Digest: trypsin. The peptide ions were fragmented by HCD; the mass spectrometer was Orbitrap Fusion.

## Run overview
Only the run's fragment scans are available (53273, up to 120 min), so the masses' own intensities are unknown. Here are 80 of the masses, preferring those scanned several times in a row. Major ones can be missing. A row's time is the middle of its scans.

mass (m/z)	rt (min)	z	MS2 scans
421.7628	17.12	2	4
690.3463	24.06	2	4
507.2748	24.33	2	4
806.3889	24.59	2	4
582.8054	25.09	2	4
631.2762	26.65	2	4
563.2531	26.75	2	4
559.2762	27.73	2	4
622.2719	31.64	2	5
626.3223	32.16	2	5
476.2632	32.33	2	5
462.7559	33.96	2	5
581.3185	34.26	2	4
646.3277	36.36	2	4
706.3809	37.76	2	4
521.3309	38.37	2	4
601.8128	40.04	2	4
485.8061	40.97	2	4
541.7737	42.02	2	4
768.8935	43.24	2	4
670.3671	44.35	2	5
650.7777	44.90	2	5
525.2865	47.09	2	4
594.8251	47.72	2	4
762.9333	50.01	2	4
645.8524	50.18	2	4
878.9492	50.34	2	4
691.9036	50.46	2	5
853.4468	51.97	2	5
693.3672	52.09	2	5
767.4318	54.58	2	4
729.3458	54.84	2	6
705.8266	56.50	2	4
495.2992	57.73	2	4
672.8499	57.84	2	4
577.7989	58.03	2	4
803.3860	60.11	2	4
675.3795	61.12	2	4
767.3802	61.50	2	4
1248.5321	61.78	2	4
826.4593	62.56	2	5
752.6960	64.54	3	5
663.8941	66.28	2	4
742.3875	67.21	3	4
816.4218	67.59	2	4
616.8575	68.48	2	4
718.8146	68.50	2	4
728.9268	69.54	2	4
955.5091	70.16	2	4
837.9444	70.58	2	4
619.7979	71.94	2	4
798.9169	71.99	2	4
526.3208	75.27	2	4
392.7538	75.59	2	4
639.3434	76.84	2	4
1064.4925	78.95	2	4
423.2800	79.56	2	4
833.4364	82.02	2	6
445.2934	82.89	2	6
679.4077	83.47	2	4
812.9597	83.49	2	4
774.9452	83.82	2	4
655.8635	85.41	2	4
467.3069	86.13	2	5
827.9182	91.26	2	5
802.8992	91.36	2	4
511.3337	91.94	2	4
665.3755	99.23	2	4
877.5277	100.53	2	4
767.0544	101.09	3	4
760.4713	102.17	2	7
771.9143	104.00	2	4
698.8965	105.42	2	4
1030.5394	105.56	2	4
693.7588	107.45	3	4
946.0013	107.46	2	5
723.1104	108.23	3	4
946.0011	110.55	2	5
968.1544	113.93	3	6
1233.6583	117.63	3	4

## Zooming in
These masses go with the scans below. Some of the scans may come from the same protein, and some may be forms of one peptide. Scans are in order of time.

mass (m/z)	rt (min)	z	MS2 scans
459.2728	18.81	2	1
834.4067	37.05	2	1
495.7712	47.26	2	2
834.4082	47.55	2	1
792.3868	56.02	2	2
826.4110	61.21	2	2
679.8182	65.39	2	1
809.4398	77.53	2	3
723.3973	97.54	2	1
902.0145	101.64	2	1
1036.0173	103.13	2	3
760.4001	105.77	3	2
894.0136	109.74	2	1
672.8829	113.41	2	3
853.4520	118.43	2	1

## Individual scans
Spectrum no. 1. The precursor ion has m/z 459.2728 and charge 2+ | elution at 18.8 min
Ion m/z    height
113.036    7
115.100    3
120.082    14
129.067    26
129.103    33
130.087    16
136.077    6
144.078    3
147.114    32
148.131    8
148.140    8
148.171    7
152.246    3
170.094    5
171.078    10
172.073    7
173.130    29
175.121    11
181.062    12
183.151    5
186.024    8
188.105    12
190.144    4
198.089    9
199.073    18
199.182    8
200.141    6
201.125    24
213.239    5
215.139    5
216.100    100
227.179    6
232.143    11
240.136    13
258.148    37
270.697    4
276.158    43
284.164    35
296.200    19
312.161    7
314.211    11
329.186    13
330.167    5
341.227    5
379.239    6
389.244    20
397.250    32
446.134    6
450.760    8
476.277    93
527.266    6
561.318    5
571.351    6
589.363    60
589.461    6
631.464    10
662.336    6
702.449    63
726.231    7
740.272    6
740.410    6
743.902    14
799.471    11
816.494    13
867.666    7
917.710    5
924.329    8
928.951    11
Annotated peaks:
m/z 147.11: y1
m/z 276.16: y2
m/z 389.24: y3
m/z 476.28: y4
m/z 589.36: y5
m/z 702.45: y6
m/z 816.49: y7
m/z 216.10: b2
m/z 329.19: b3
m/z 129.10: y1-H2O
m/z 130.09: y1-NH3
m/z 258.15: y2-H2O
m/z 571.35: y5-H2O
m/z 799.47: y7-NH3
m/z 198.09: b2-H2O
m/z 199.07: b2-NH3
m/z 312.16: b3-NH3
m/z 188.11: a2
m/z 450.76: precursor-NH3++
m/z 173.13: LS-CO internal
m/z 199.18: LL-CO internal
m/z 201.13: LS internal
m/z 227.18: LL internal
m/z 296.20: LLS-H2O internal
m/z 314.21: LLS internal
Best candidate: TNLLSIEK
Match confidence: almost certain, 99%

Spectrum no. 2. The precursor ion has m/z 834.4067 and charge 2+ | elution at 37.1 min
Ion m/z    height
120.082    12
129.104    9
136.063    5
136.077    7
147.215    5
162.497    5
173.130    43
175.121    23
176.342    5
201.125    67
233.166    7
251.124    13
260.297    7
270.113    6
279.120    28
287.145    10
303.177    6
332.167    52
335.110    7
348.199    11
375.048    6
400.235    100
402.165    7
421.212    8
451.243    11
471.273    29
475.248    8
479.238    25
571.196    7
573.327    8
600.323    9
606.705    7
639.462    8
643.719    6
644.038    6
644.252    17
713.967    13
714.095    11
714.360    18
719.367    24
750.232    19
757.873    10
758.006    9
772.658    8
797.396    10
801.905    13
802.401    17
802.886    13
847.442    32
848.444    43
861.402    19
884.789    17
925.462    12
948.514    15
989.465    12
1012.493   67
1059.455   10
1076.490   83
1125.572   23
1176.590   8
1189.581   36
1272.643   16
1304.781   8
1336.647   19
Annotated peaks:
m/z 175.12: y1
m/z 400.24: y4
m/z 471.27: y5
m/z 600.32: y6
m/z 714.36: y7
m/z 861.40: y8
m/z 989.47: y9
m/z 1076.49: y10
m/z 1189.58: y11
m/z 1336.65: y12
m/z 201.13: b2
m/z 332.17: b3
m/z 479.24: b4
m/z 797.40: y8-CH4SO
m/z 925.46: y9-CH4SO
m/z 1012.49: y10-CH4SO
m/z 1059.46: y10-NH3
m/z 1125.57: y11-CH4SO
m/z 1272.64: y12-CH4SO
m/z 173.13: a2
m/z 451.24: a4
m/z 251.12: MF-CO internal
m/z 279.12: MF internal
m/z 120.08: immonium F
Best candidate: TVMFISQM[+15.9949]NEAPGAR
Match confidence: almost certain, 99%

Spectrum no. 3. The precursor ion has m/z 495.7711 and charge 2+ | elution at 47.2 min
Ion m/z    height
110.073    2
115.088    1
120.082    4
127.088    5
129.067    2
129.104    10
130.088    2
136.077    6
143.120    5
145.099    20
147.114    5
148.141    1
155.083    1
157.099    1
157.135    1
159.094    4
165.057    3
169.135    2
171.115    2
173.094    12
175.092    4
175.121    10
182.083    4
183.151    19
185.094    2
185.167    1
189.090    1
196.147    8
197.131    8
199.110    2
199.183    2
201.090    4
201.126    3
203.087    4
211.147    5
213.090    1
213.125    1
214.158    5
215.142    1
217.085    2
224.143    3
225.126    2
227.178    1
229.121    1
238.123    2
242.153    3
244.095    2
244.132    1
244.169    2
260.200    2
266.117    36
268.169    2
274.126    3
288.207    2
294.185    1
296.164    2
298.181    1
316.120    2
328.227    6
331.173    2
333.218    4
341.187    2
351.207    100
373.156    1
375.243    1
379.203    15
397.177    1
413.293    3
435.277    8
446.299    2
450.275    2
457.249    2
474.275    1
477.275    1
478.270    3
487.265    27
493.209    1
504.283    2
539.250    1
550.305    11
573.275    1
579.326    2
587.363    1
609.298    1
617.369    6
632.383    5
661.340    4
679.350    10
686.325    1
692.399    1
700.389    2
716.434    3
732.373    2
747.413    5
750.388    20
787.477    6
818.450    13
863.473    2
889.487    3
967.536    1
Annotated peaks:
m/z 147.11: y1
m/z 333.22: y3
m/z 446.30: y4
m/z 632.38: y5
m/z 747.41: y6
m/z 818.45: y7
m/z 889.49: y8
m/z 173.09: b2
m/z 244.13: b3
m/z 129.10: y1-H2O
m/z 130.09: y1-NH3
m/z 215.14: y4-NH3++
m/z 155.08: b2-H2O
m/z 145.10: a2
m/z 159.09: immonium W
Best candidate: TAADWLSVK
Match confidence: almost certain, 99%
Further peaks fit a co-eluting peptide: QLAEDFLR, 2+, precursor 496.27. Ions: y1 175.12, b2 242.15, y2 288.21, y3 435.28, y4 550.31, y5 679.35, y6 750.39, y7 863.47

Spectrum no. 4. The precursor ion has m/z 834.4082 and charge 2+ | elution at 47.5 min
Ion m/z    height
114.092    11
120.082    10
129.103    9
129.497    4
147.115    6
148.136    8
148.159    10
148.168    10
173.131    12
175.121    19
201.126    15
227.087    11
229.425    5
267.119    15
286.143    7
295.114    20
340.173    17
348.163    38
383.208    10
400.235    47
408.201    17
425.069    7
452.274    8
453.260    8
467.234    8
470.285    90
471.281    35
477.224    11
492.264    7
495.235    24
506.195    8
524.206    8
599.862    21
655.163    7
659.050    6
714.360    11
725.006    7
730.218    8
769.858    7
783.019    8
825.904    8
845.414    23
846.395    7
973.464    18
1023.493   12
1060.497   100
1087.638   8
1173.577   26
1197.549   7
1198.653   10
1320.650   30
Same precursor as scan 2, but 10 min later. A modification may sit on another residue here, which would move the fragments between the two sites. The peaks in common include that scan's b2, y1, y4 and y7.
Annotated peaks:
m/z 175.12: y1
m/z 400.24: y4
m/z 714.36: y7
m/z 973.46: y9
m/z 1060.50: y10
m/z 1173.58: y11
m/z 1320.65: y12
m/z 201.13: b2
m/z 348.16: b3
m/z 495.24: b4
m/z 1197.55: b10
m/z 383.21: y4-NH3
m/z 477.22: b4-H2O
m/z 173.13: a2
m/z 467.23: a4
m/z 267.12: M[+15.9949]F-CO internal
m/z 295.11: M[+15.9949]F internal
m/z 408.20: M[+15.9949]FI internal
m/z 120.08: immonium F
Best candidate: TVM[+15.9949]FISQMNEAPGAR
Match confidence: almost certain, 99%

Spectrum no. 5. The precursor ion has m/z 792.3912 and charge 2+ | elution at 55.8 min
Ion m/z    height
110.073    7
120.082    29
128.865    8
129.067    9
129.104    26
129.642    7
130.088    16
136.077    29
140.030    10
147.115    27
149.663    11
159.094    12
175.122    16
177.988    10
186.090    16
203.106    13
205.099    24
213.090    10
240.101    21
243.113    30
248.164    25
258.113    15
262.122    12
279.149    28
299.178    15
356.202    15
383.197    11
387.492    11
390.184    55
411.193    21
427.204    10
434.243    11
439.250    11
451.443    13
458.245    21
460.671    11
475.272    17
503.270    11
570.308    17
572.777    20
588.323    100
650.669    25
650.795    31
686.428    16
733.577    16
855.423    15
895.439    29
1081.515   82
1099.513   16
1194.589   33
Annotated peaks:
m/z 147.12: y1
m/z 248.16: y2
m/z 434.24: y3
m/z 588.32: y5
m/z 895.44: y8
m/z 1081.52: y10
m/z 1194.59: y11
m/z 205.10: b2
m/z 262.12: b3
m/z 390.18: b4
m/z 503.27: b5
m/z 129.10: y1-H2O
m/z 130.09: y1-NH3
m/z 570.31: y5-H2O
m/z 411.19: y7-NH3++
m/z 475.27: a5
m/z 186.09: GQ internal
m/z 243.11: GGQ internal
m/z 299.18: GQI internal
m/z 120.08: immonium F
m/z 136.08: immonium Y
m/z 159.09: immonium W
Best candidate: FGGQIGEGSYPGWTK
Match confidence: almost certain, 99%

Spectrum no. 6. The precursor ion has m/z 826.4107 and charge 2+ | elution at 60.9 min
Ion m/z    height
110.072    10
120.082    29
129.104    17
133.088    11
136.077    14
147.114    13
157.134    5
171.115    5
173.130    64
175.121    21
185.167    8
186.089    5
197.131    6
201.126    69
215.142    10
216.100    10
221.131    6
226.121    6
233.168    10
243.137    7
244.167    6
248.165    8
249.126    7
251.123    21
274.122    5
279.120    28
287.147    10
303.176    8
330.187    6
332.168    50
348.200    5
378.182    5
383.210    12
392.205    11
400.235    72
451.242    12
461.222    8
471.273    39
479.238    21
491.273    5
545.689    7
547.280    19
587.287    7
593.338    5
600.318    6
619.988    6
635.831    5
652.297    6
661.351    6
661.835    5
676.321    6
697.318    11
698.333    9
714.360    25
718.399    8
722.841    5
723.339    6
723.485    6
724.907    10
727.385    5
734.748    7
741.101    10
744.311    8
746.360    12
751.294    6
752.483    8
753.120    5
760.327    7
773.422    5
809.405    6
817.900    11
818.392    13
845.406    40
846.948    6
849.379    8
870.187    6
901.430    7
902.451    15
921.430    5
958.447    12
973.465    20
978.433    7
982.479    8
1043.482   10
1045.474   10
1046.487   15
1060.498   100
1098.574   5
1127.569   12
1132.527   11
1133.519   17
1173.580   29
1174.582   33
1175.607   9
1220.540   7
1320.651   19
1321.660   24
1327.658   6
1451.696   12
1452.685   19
Compared with scan 2, the neutral mass is about 15.99 Da lighter. Recurring here: that scan's b2, b3, b4, y1, y4, y5, y6 and y7. Shifted by that mass: that scan's y8 to 845.41, y9 to 973.47, y10 to 1060.50, y11 to 1173.58, y12 to 1320.65.
Annotated peaks:
m/z 175.12: y1
m/z 400.24: y4
m/z 471.27: y5
m/z 600.32: y6
m/z 714.36: y7
m/z 845.41: y8
m/z 973.47: y9
m/z 1060.50: y10
m/z 1173.58: y11
m/z 1320.65: y12
m/z 1451.70: y13
m/z 201.13: b2
m/z 332.17: b3
m/z 479.24: b4
m/z 383.21: y4-NH3
m/z 461.22: b4-H2O
m/z 661.35: b6-H2O
m/z 921.43: b8-NH3
m/z 173.13: a2
m/z 451.24: a4
m/z 817.90: precursor-NH3++
m/z 216.10: SQ internal
m/z 226.12: APG internal
m/z 251.12: MF-CO internal
m/z 279.12: MF internal
m/z 392.21: MFI internal
m/z 491.27: VMFI internal
m/z 120.08: immonium F
m/z 1174.58: y11 isotope
m/z 1321.66: y12 isotope
Best candidate: TVMFISQMNEAPGAR
Match confidence: almost certain, 99%

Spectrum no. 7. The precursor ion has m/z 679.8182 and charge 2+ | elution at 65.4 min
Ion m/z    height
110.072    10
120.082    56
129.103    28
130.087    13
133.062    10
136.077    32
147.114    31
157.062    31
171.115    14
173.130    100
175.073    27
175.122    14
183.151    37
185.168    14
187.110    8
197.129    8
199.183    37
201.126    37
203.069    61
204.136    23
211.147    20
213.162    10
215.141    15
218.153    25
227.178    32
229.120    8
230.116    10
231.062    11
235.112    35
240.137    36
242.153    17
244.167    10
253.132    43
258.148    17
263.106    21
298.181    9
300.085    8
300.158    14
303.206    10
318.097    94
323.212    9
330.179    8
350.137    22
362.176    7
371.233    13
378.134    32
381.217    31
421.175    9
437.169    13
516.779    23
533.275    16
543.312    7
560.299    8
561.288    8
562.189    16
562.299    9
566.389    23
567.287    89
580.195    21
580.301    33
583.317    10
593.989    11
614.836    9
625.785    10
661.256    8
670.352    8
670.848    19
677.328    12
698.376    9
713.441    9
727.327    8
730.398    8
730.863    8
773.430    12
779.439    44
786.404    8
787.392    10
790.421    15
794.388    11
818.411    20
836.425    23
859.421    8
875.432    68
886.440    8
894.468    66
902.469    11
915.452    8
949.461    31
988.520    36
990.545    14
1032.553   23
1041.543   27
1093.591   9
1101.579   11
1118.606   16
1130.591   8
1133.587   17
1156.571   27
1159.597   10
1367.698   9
Annotated peaks:
m/z 147.11: y1
m/z 218.15: y2
m/z 381.22: y3
m/z 567.29: y5
m/z 779.44: y7
m/z 894.47: y8
m/z 1041.54: y9
m/z 1156.57: y10
m/z 203.07: b2
m/z 318.10: b3
m/z 580.20: b5
m/z 129.10: y1-H2O
m/z 130.09: y1-NH3
m/z 201.13: y2-NH3
m/z 300.09: b3-H2O
m/z 562.19: b5-H2O
m/z 661.26: b6-H2O
m/z 175.07: a2
m/z 300.16: IGE internal
m/z 350.14: GEY internal
m/z 362.18: FDV internal
m/z 378.13: DDF internal
m/z 421.18: GEYA internal
m/z 120.08: immonium F
m/z 136.08: immonium Y
Best candidate: SDDFDVIGEYAK
Match confidence: almost certain, 99%

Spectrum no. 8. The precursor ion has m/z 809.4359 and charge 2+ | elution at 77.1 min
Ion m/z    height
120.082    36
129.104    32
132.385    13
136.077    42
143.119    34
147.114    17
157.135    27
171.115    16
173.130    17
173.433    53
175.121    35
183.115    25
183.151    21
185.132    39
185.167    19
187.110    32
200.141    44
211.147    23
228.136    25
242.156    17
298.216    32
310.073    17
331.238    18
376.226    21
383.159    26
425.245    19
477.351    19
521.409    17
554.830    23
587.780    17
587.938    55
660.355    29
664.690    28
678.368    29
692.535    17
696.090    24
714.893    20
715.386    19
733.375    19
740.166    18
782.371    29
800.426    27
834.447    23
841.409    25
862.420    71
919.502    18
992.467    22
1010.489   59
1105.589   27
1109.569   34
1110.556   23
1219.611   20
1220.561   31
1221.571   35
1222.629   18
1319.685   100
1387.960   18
Annotated peaks:
m/z 147.11: y1
m/z 376.23: y3
m/z 782.37: y6
m/z 1010.49: y8
m/z 1109.57: y9
m/z 1222.63: y10
m/z 1319.69: y11
m/z 660.36: y11++
m/z 171.12: b2
m/z 129.10: y1-H2O
m/z 992.47: y8-H2O
m/z 715.39: y12-H2O++
m/z 143.12: a2
m/z 800.43: precursor-H2O++
m/z 425.25: PLVD internal
m/z 136.08: immonium Y
Best candidate: GLQPLVDIYNETQK
Match confidence: almost certain, 99%

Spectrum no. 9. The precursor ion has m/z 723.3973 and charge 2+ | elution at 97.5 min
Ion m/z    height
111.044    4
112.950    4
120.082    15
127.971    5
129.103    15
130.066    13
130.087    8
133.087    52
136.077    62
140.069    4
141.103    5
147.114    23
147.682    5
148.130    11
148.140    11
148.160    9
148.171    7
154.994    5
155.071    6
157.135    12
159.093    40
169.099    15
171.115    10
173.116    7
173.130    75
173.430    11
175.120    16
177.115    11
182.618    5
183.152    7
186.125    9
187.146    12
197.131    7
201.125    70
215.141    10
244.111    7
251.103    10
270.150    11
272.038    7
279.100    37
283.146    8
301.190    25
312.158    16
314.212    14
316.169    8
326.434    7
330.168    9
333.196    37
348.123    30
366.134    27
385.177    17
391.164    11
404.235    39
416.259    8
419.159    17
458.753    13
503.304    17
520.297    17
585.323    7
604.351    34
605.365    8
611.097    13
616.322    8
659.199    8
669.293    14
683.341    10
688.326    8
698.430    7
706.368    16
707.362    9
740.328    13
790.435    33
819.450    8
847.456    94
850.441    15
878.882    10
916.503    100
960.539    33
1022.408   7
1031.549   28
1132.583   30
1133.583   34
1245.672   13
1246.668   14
Annotated peaks:
m/z 175.12: y1
m/z 520.30: y4
m/z 706.37: y6
m/z 819.45: y7
m/z 916.50: y8
m/z 458.75: y8++
m/z 1132.58: y10
m/z 1245.67: y11
m/z 201.13: b2
m/z 314.21: b3
m/z 173.13: a2
m/z 312.16: ITD-H2O internal
m/z 330.17: ITD internal
m/z 1133.58: y10 isotope
m/z 1246.67: y11 isotope
Best candidate: SIITDPIADMLTR
Match confidence: almost certain, 99%

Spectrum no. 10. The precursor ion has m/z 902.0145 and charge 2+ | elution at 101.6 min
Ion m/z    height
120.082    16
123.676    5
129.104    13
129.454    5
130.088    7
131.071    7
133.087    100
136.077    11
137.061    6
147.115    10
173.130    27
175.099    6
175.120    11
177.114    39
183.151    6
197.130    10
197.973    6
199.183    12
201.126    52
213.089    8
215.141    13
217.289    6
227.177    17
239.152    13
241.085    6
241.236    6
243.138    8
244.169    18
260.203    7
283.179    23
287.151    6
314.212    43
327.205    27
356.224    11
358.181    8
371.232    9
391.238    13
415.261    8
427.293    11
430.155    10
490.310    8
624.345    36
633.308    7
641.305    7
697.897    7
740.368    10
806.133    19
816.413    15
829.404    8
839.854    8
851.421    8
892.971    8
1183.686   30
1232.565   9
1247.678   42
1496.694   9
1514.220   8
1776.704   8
Annotated peaks:
m/z 147.12: y1
m/z 244.17: y2
m/z 391.24: y3
m/z 490.31: y4
m/z 1247.68: y11
m/z 624.35: y11++
m/z 201.13: b2
m/z 314.21: b3
m/z 427.29: b4
m/z 129.10: y1-H2O
m/z 130.09: y1-NH3
m/z 1183.69: y11-CH4SO
m/z 173.13: a2
m/z 356.22: LLE internal
m/z 358.18: PIM[+15.9949] internal
m/z 120.08: immonium F
Best candidate: TVLLEPIM[+15.9949]DVSVVFPK
Match confidence: almost certain, 99%

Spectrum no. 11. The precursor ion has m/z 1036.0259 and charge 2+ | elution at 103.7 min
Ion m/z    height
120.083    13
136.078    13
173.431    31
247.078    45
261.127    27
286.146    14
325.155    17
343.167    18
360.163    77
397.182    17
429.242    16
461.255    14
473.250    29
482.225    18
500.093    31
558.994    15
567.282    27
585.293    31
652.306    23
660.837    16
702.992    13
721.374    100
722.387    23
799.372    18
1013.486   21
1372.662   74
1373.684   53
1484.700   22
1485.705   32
Annotated peaks:
m/z 461.26: y3
m/z 721.37: y5
m/z 1372.66: y10
m/z 286.15: b3
m/z 343.17: b4
m/z 585.29: b6
m/z 325.16: b4-H2O
m/z 567.28: b6-H2O
m/z 652.31: PYYEV internal
m/z 136.08: immonium Y
Best candidate: GDLGLEIPYYEVPYWQK at M+1
Match confidence: highly likely, 90%

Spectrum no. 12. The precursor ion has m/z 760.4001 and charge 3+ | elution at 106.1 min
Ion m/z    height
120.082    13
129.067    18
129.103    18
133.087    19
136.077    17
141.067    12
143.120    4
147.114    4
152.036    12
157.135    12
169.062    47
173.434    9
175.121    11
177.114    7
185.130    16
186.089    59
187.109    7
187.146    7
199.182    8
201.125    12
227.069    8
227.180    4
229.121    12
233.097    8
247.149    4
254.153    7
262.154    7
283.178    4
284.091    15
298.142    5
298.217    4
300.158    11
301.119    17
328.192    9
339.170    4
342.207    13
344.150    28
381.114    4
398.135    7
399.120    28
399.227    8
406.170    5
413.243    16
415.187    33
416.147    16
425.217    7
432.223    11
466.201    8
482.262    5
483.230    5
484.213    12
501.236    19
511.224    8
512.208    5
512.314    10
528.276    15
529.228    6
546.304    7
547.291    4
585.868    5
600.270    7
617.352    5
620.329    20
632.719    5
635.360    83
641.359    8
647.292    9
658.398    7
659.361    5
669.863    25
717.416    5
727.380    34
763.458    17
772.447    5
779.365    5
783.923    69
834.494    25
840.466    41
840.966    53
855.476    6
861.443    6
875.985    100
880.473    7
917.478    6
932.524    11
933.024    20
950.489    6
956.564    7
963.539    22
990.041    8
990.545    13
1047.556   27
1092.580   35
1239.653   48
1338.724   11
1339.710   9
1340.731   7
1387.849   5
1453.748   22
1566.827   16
Annotated peaks:
m/z 175.12: y1
m/z 262.15: y2
m/z 425.22: y3
m/z 635.36: y5
m/z 763.46: y6
m/z 834.49: y7
m/z 963.54: y8
m/z 1092.58: y9
m/z 1239.65: y10
m/z 620.33: y10++
m/z 1338.72: y11
m/z 669.86: y11++
m/z 1453.75: y12
m/z 727.38: y12++
m/z 1566.83: y13
m/z 783.92: y13++
m/z 840.47: y14++
m/z 875.99: y15++
m/z 932.52: y16++
m/z 990.04: y17++
m/z 1047.56: y18++
m/z 186.09: b2
m/z 301.12: b3
m/z 416.15: b4
m/z 529.23: b5
m/z 600.27: b6
m/z 617.35: y5-H2O
m/z 169.06: b2-NH3
m/z 284.09: b3-NH3
m/z 398.14: b4-H2O
m/z 399.12: b4-NH3
m/z 511.22: b5-H2O
m/z 512.21: b5-NH3
m/z 501.24: a5
m/z 157.14: IA-CO internal
m/z 185.13: IA internal
m/z 199.18: IL-CO internal
m/z 201.13: DI-CO internal
m/z 227.18: IL internal
m/z 229.12: DI internal
m/z 247.15: VF internal
m/z 298.22: IAI internal
m/z 300.16: DIA internal
m/z 328.19: LDV internal
m/z 342.21: ILD internal
m/z 344.15: DDI internal
m/z 413.24: DIAI internal
m/z 415.19: DDIA internal
m/z 120.08: immonium F
m/z 136.08: immonium Y
m/z 840.97: y14++ isotope
m/z 933.02: y16++ isotope
m/z 990.55: y17++ isotope
Best candidate: GQDDIAILDVFEEAKPIYSR
Match confidence: almost certain, 99%

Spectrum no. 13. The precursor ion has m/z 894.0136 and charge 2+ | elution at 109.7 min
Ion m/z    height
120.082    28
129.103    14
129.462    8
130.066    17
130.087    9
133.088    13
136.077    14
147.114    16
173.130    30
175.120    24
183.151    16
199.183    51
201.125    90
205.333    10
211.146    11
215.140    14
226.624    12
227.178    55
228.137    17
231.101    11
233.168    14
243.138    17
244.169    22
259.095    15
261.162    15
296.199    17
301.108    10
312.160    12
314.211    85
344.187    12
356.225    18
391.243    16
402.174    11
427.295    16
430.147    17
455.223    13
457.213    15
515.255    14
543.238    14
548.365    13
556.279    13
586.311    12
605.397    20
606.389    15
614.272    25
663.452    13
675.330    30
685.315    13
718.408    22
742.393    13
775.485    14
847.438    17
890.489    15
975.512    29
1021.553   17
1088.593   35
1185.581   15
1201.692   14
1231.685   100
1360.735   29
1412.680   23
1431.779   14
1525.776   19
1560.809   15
Compared with scan 10, the neutral mass is about 16.00 Da lighter. Recurring here: scan 10's b2, b3, b4, y1, y2 and y3. Shifted by that mass: scan 10's y11 to 1231.69.
Annotated peaks:
m/z 147.11: y1
m/z 244.17: y2
m/z 391.24: y3
m/z 775.49: y7
m/z 1021.55: y9
m/z 1231.69: y11
m/z 1360.74: y12
m/z 201.13: b2
m/z 314.21: b3
m/z 427.30: b4
m/z 129.10: y1-H2O
m/z 130.09: y1-NH3
m/z 296.20: b3-H2O
m/z 173.13: a2
m/z 457.21: PIMD internal
m/z 120.08: immonium F
Best candidate: TVLLEPIMDVSVVFPK
Match confidence: almost certain, 99%

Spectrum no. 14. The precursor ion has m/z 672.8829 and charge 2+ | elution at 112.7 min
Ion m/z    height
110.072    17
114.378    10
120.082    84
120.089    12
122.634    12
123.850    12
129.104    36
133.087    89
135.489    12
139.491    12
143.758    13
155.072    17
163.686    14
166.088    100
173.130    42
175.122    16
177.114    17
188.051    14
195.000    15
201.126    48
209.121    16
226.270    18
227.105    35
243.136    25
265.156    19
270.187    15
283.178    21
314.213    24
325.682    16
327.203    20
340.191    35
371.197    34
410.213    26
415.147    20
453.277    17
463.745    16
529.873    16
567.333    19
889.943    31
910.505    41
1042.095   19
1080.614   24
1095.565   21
Annotated peaks:
m/z 166.09: y1
m/z 265.16: y2
m/z 201.13: b2
m/z 314.21: b3
m/z 910.51: b8
m/z 1080.61: b10
m/z 173.13: a2
m/z 270.19: LGV internal
m/z 340.19: PEI internal
m/z 371.20: LEQ internal
m/z 453.28: PEIL internal
m/z 120.08: immonium F
Best candidate: SLLEQPEILGVF
Match confidence: highly likely, 90%

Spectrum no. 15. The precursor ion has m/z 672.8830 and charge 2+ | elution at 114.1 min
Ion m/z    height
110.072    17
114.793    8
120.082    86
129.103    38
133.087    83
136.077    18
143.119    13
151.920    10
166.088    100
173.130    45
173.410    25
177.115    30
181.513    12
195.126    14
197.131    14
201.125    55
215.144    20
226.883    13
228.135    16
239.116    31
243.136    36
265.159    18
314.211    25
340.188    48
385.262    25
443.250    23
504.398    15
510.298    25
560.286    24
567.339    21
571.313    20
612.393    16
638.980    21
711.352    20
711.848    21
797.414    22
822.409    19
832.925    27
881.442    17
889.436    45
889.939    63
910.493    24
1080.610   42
Same precursor as scan 14. Recurring here: that scan's b2, b3, b8, b10, y1 and y2.
Annotated peaks:
m/z 166.09: y1
m/z 265.16: y2
m/z 201.13: b2
m/z 314.21: b3
m/z 443.25: b4
m/z 571.31: b5
m/z 797.41: b7
m/z 910.49: b8
m/z 1080.61: b10
m/z 173.13: a2
m/z 340.19: PEI internal
m/z 510.30: PEILG internal
m/z 120.08: immonium F
Best candidate: SLLEQPEILGVF
Match confidence: almost certain, 99%

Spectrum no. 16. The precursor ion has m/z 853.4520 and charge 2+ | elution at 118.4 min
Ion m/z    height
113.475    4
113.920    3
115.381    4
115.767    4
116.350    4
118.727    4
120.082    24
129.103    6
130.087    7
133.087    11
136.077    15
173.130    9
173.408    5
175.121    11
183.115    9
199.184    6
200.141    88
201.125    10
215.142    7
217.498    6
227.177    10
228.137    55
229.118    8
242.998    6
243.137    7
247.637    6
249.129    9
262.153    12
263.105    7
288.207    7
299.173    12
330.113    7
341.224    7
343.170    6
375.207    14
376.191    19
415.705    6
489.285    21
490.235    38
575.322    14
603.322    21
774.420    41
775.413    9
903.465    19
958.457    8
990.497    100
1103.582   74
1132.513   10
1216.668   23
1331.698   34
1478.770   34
Annotated peaks:
m/z 175.12: y1
m/z 262.15: y2
m/z 489.29: y4
m/z 774.42: y7
m/z 903.47: y8
m/z 990.50: y9
m/z 1103.58: y10
m/z 1216.67: y11
m/z 1331.70: y12
m/z 1478.77: y13
m/z 228.14: b2
m/z 375.21: b3
m/z 490.24: b4
m/z 603.32: b5
m/z 200.14: a2
m/z 575.32: a5
m/z 173.13: IS-CO internal
m/z 183.12: IS-H2O internal
m/z 199.18: II-CO internal
m/z 201.13: IS internal
m/z 227.18: II internal
m/z 263.11: FD internal
m/z 376.19: IFD internal
m/z 120.08: immonium F
Best candidate: NIFDIISEGLDNLSR
Match confidence: almost certain, 99%

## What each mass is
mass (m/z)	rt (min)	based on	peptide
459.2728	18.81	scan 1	TNLLSIEK
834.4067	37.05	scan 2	TVMFISQM[+15.9949]NEAPGAR
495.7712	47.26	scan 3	TAADWLSVK
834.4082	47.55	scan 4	TVM[+15.9949]FISQMNEAPGAR
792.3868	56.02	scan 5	FGGQIGEGSYPGWTK
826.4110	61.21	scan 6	TVMFISQMNEAPGAR
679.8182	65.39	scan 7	SDDFDVIGEYAK
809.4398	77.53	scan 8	GLQPLVDIYNETQK
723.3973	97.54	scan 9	SIITDPIADMLTR
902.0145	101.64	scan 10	TVLLEPIM[+15.9949]DVSVVFPK
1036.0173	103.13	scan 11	GDLGLEIPYYEVPYWQK at M+1
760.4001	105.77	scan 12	GQDDIAILDVFEEAKPIYSR
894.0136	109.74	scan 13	TVLLEPIMDVSVVFPK
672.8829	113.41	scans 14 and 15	SLLEQPEILGVF
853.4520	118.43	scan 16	NIFDIISEGLDNLSR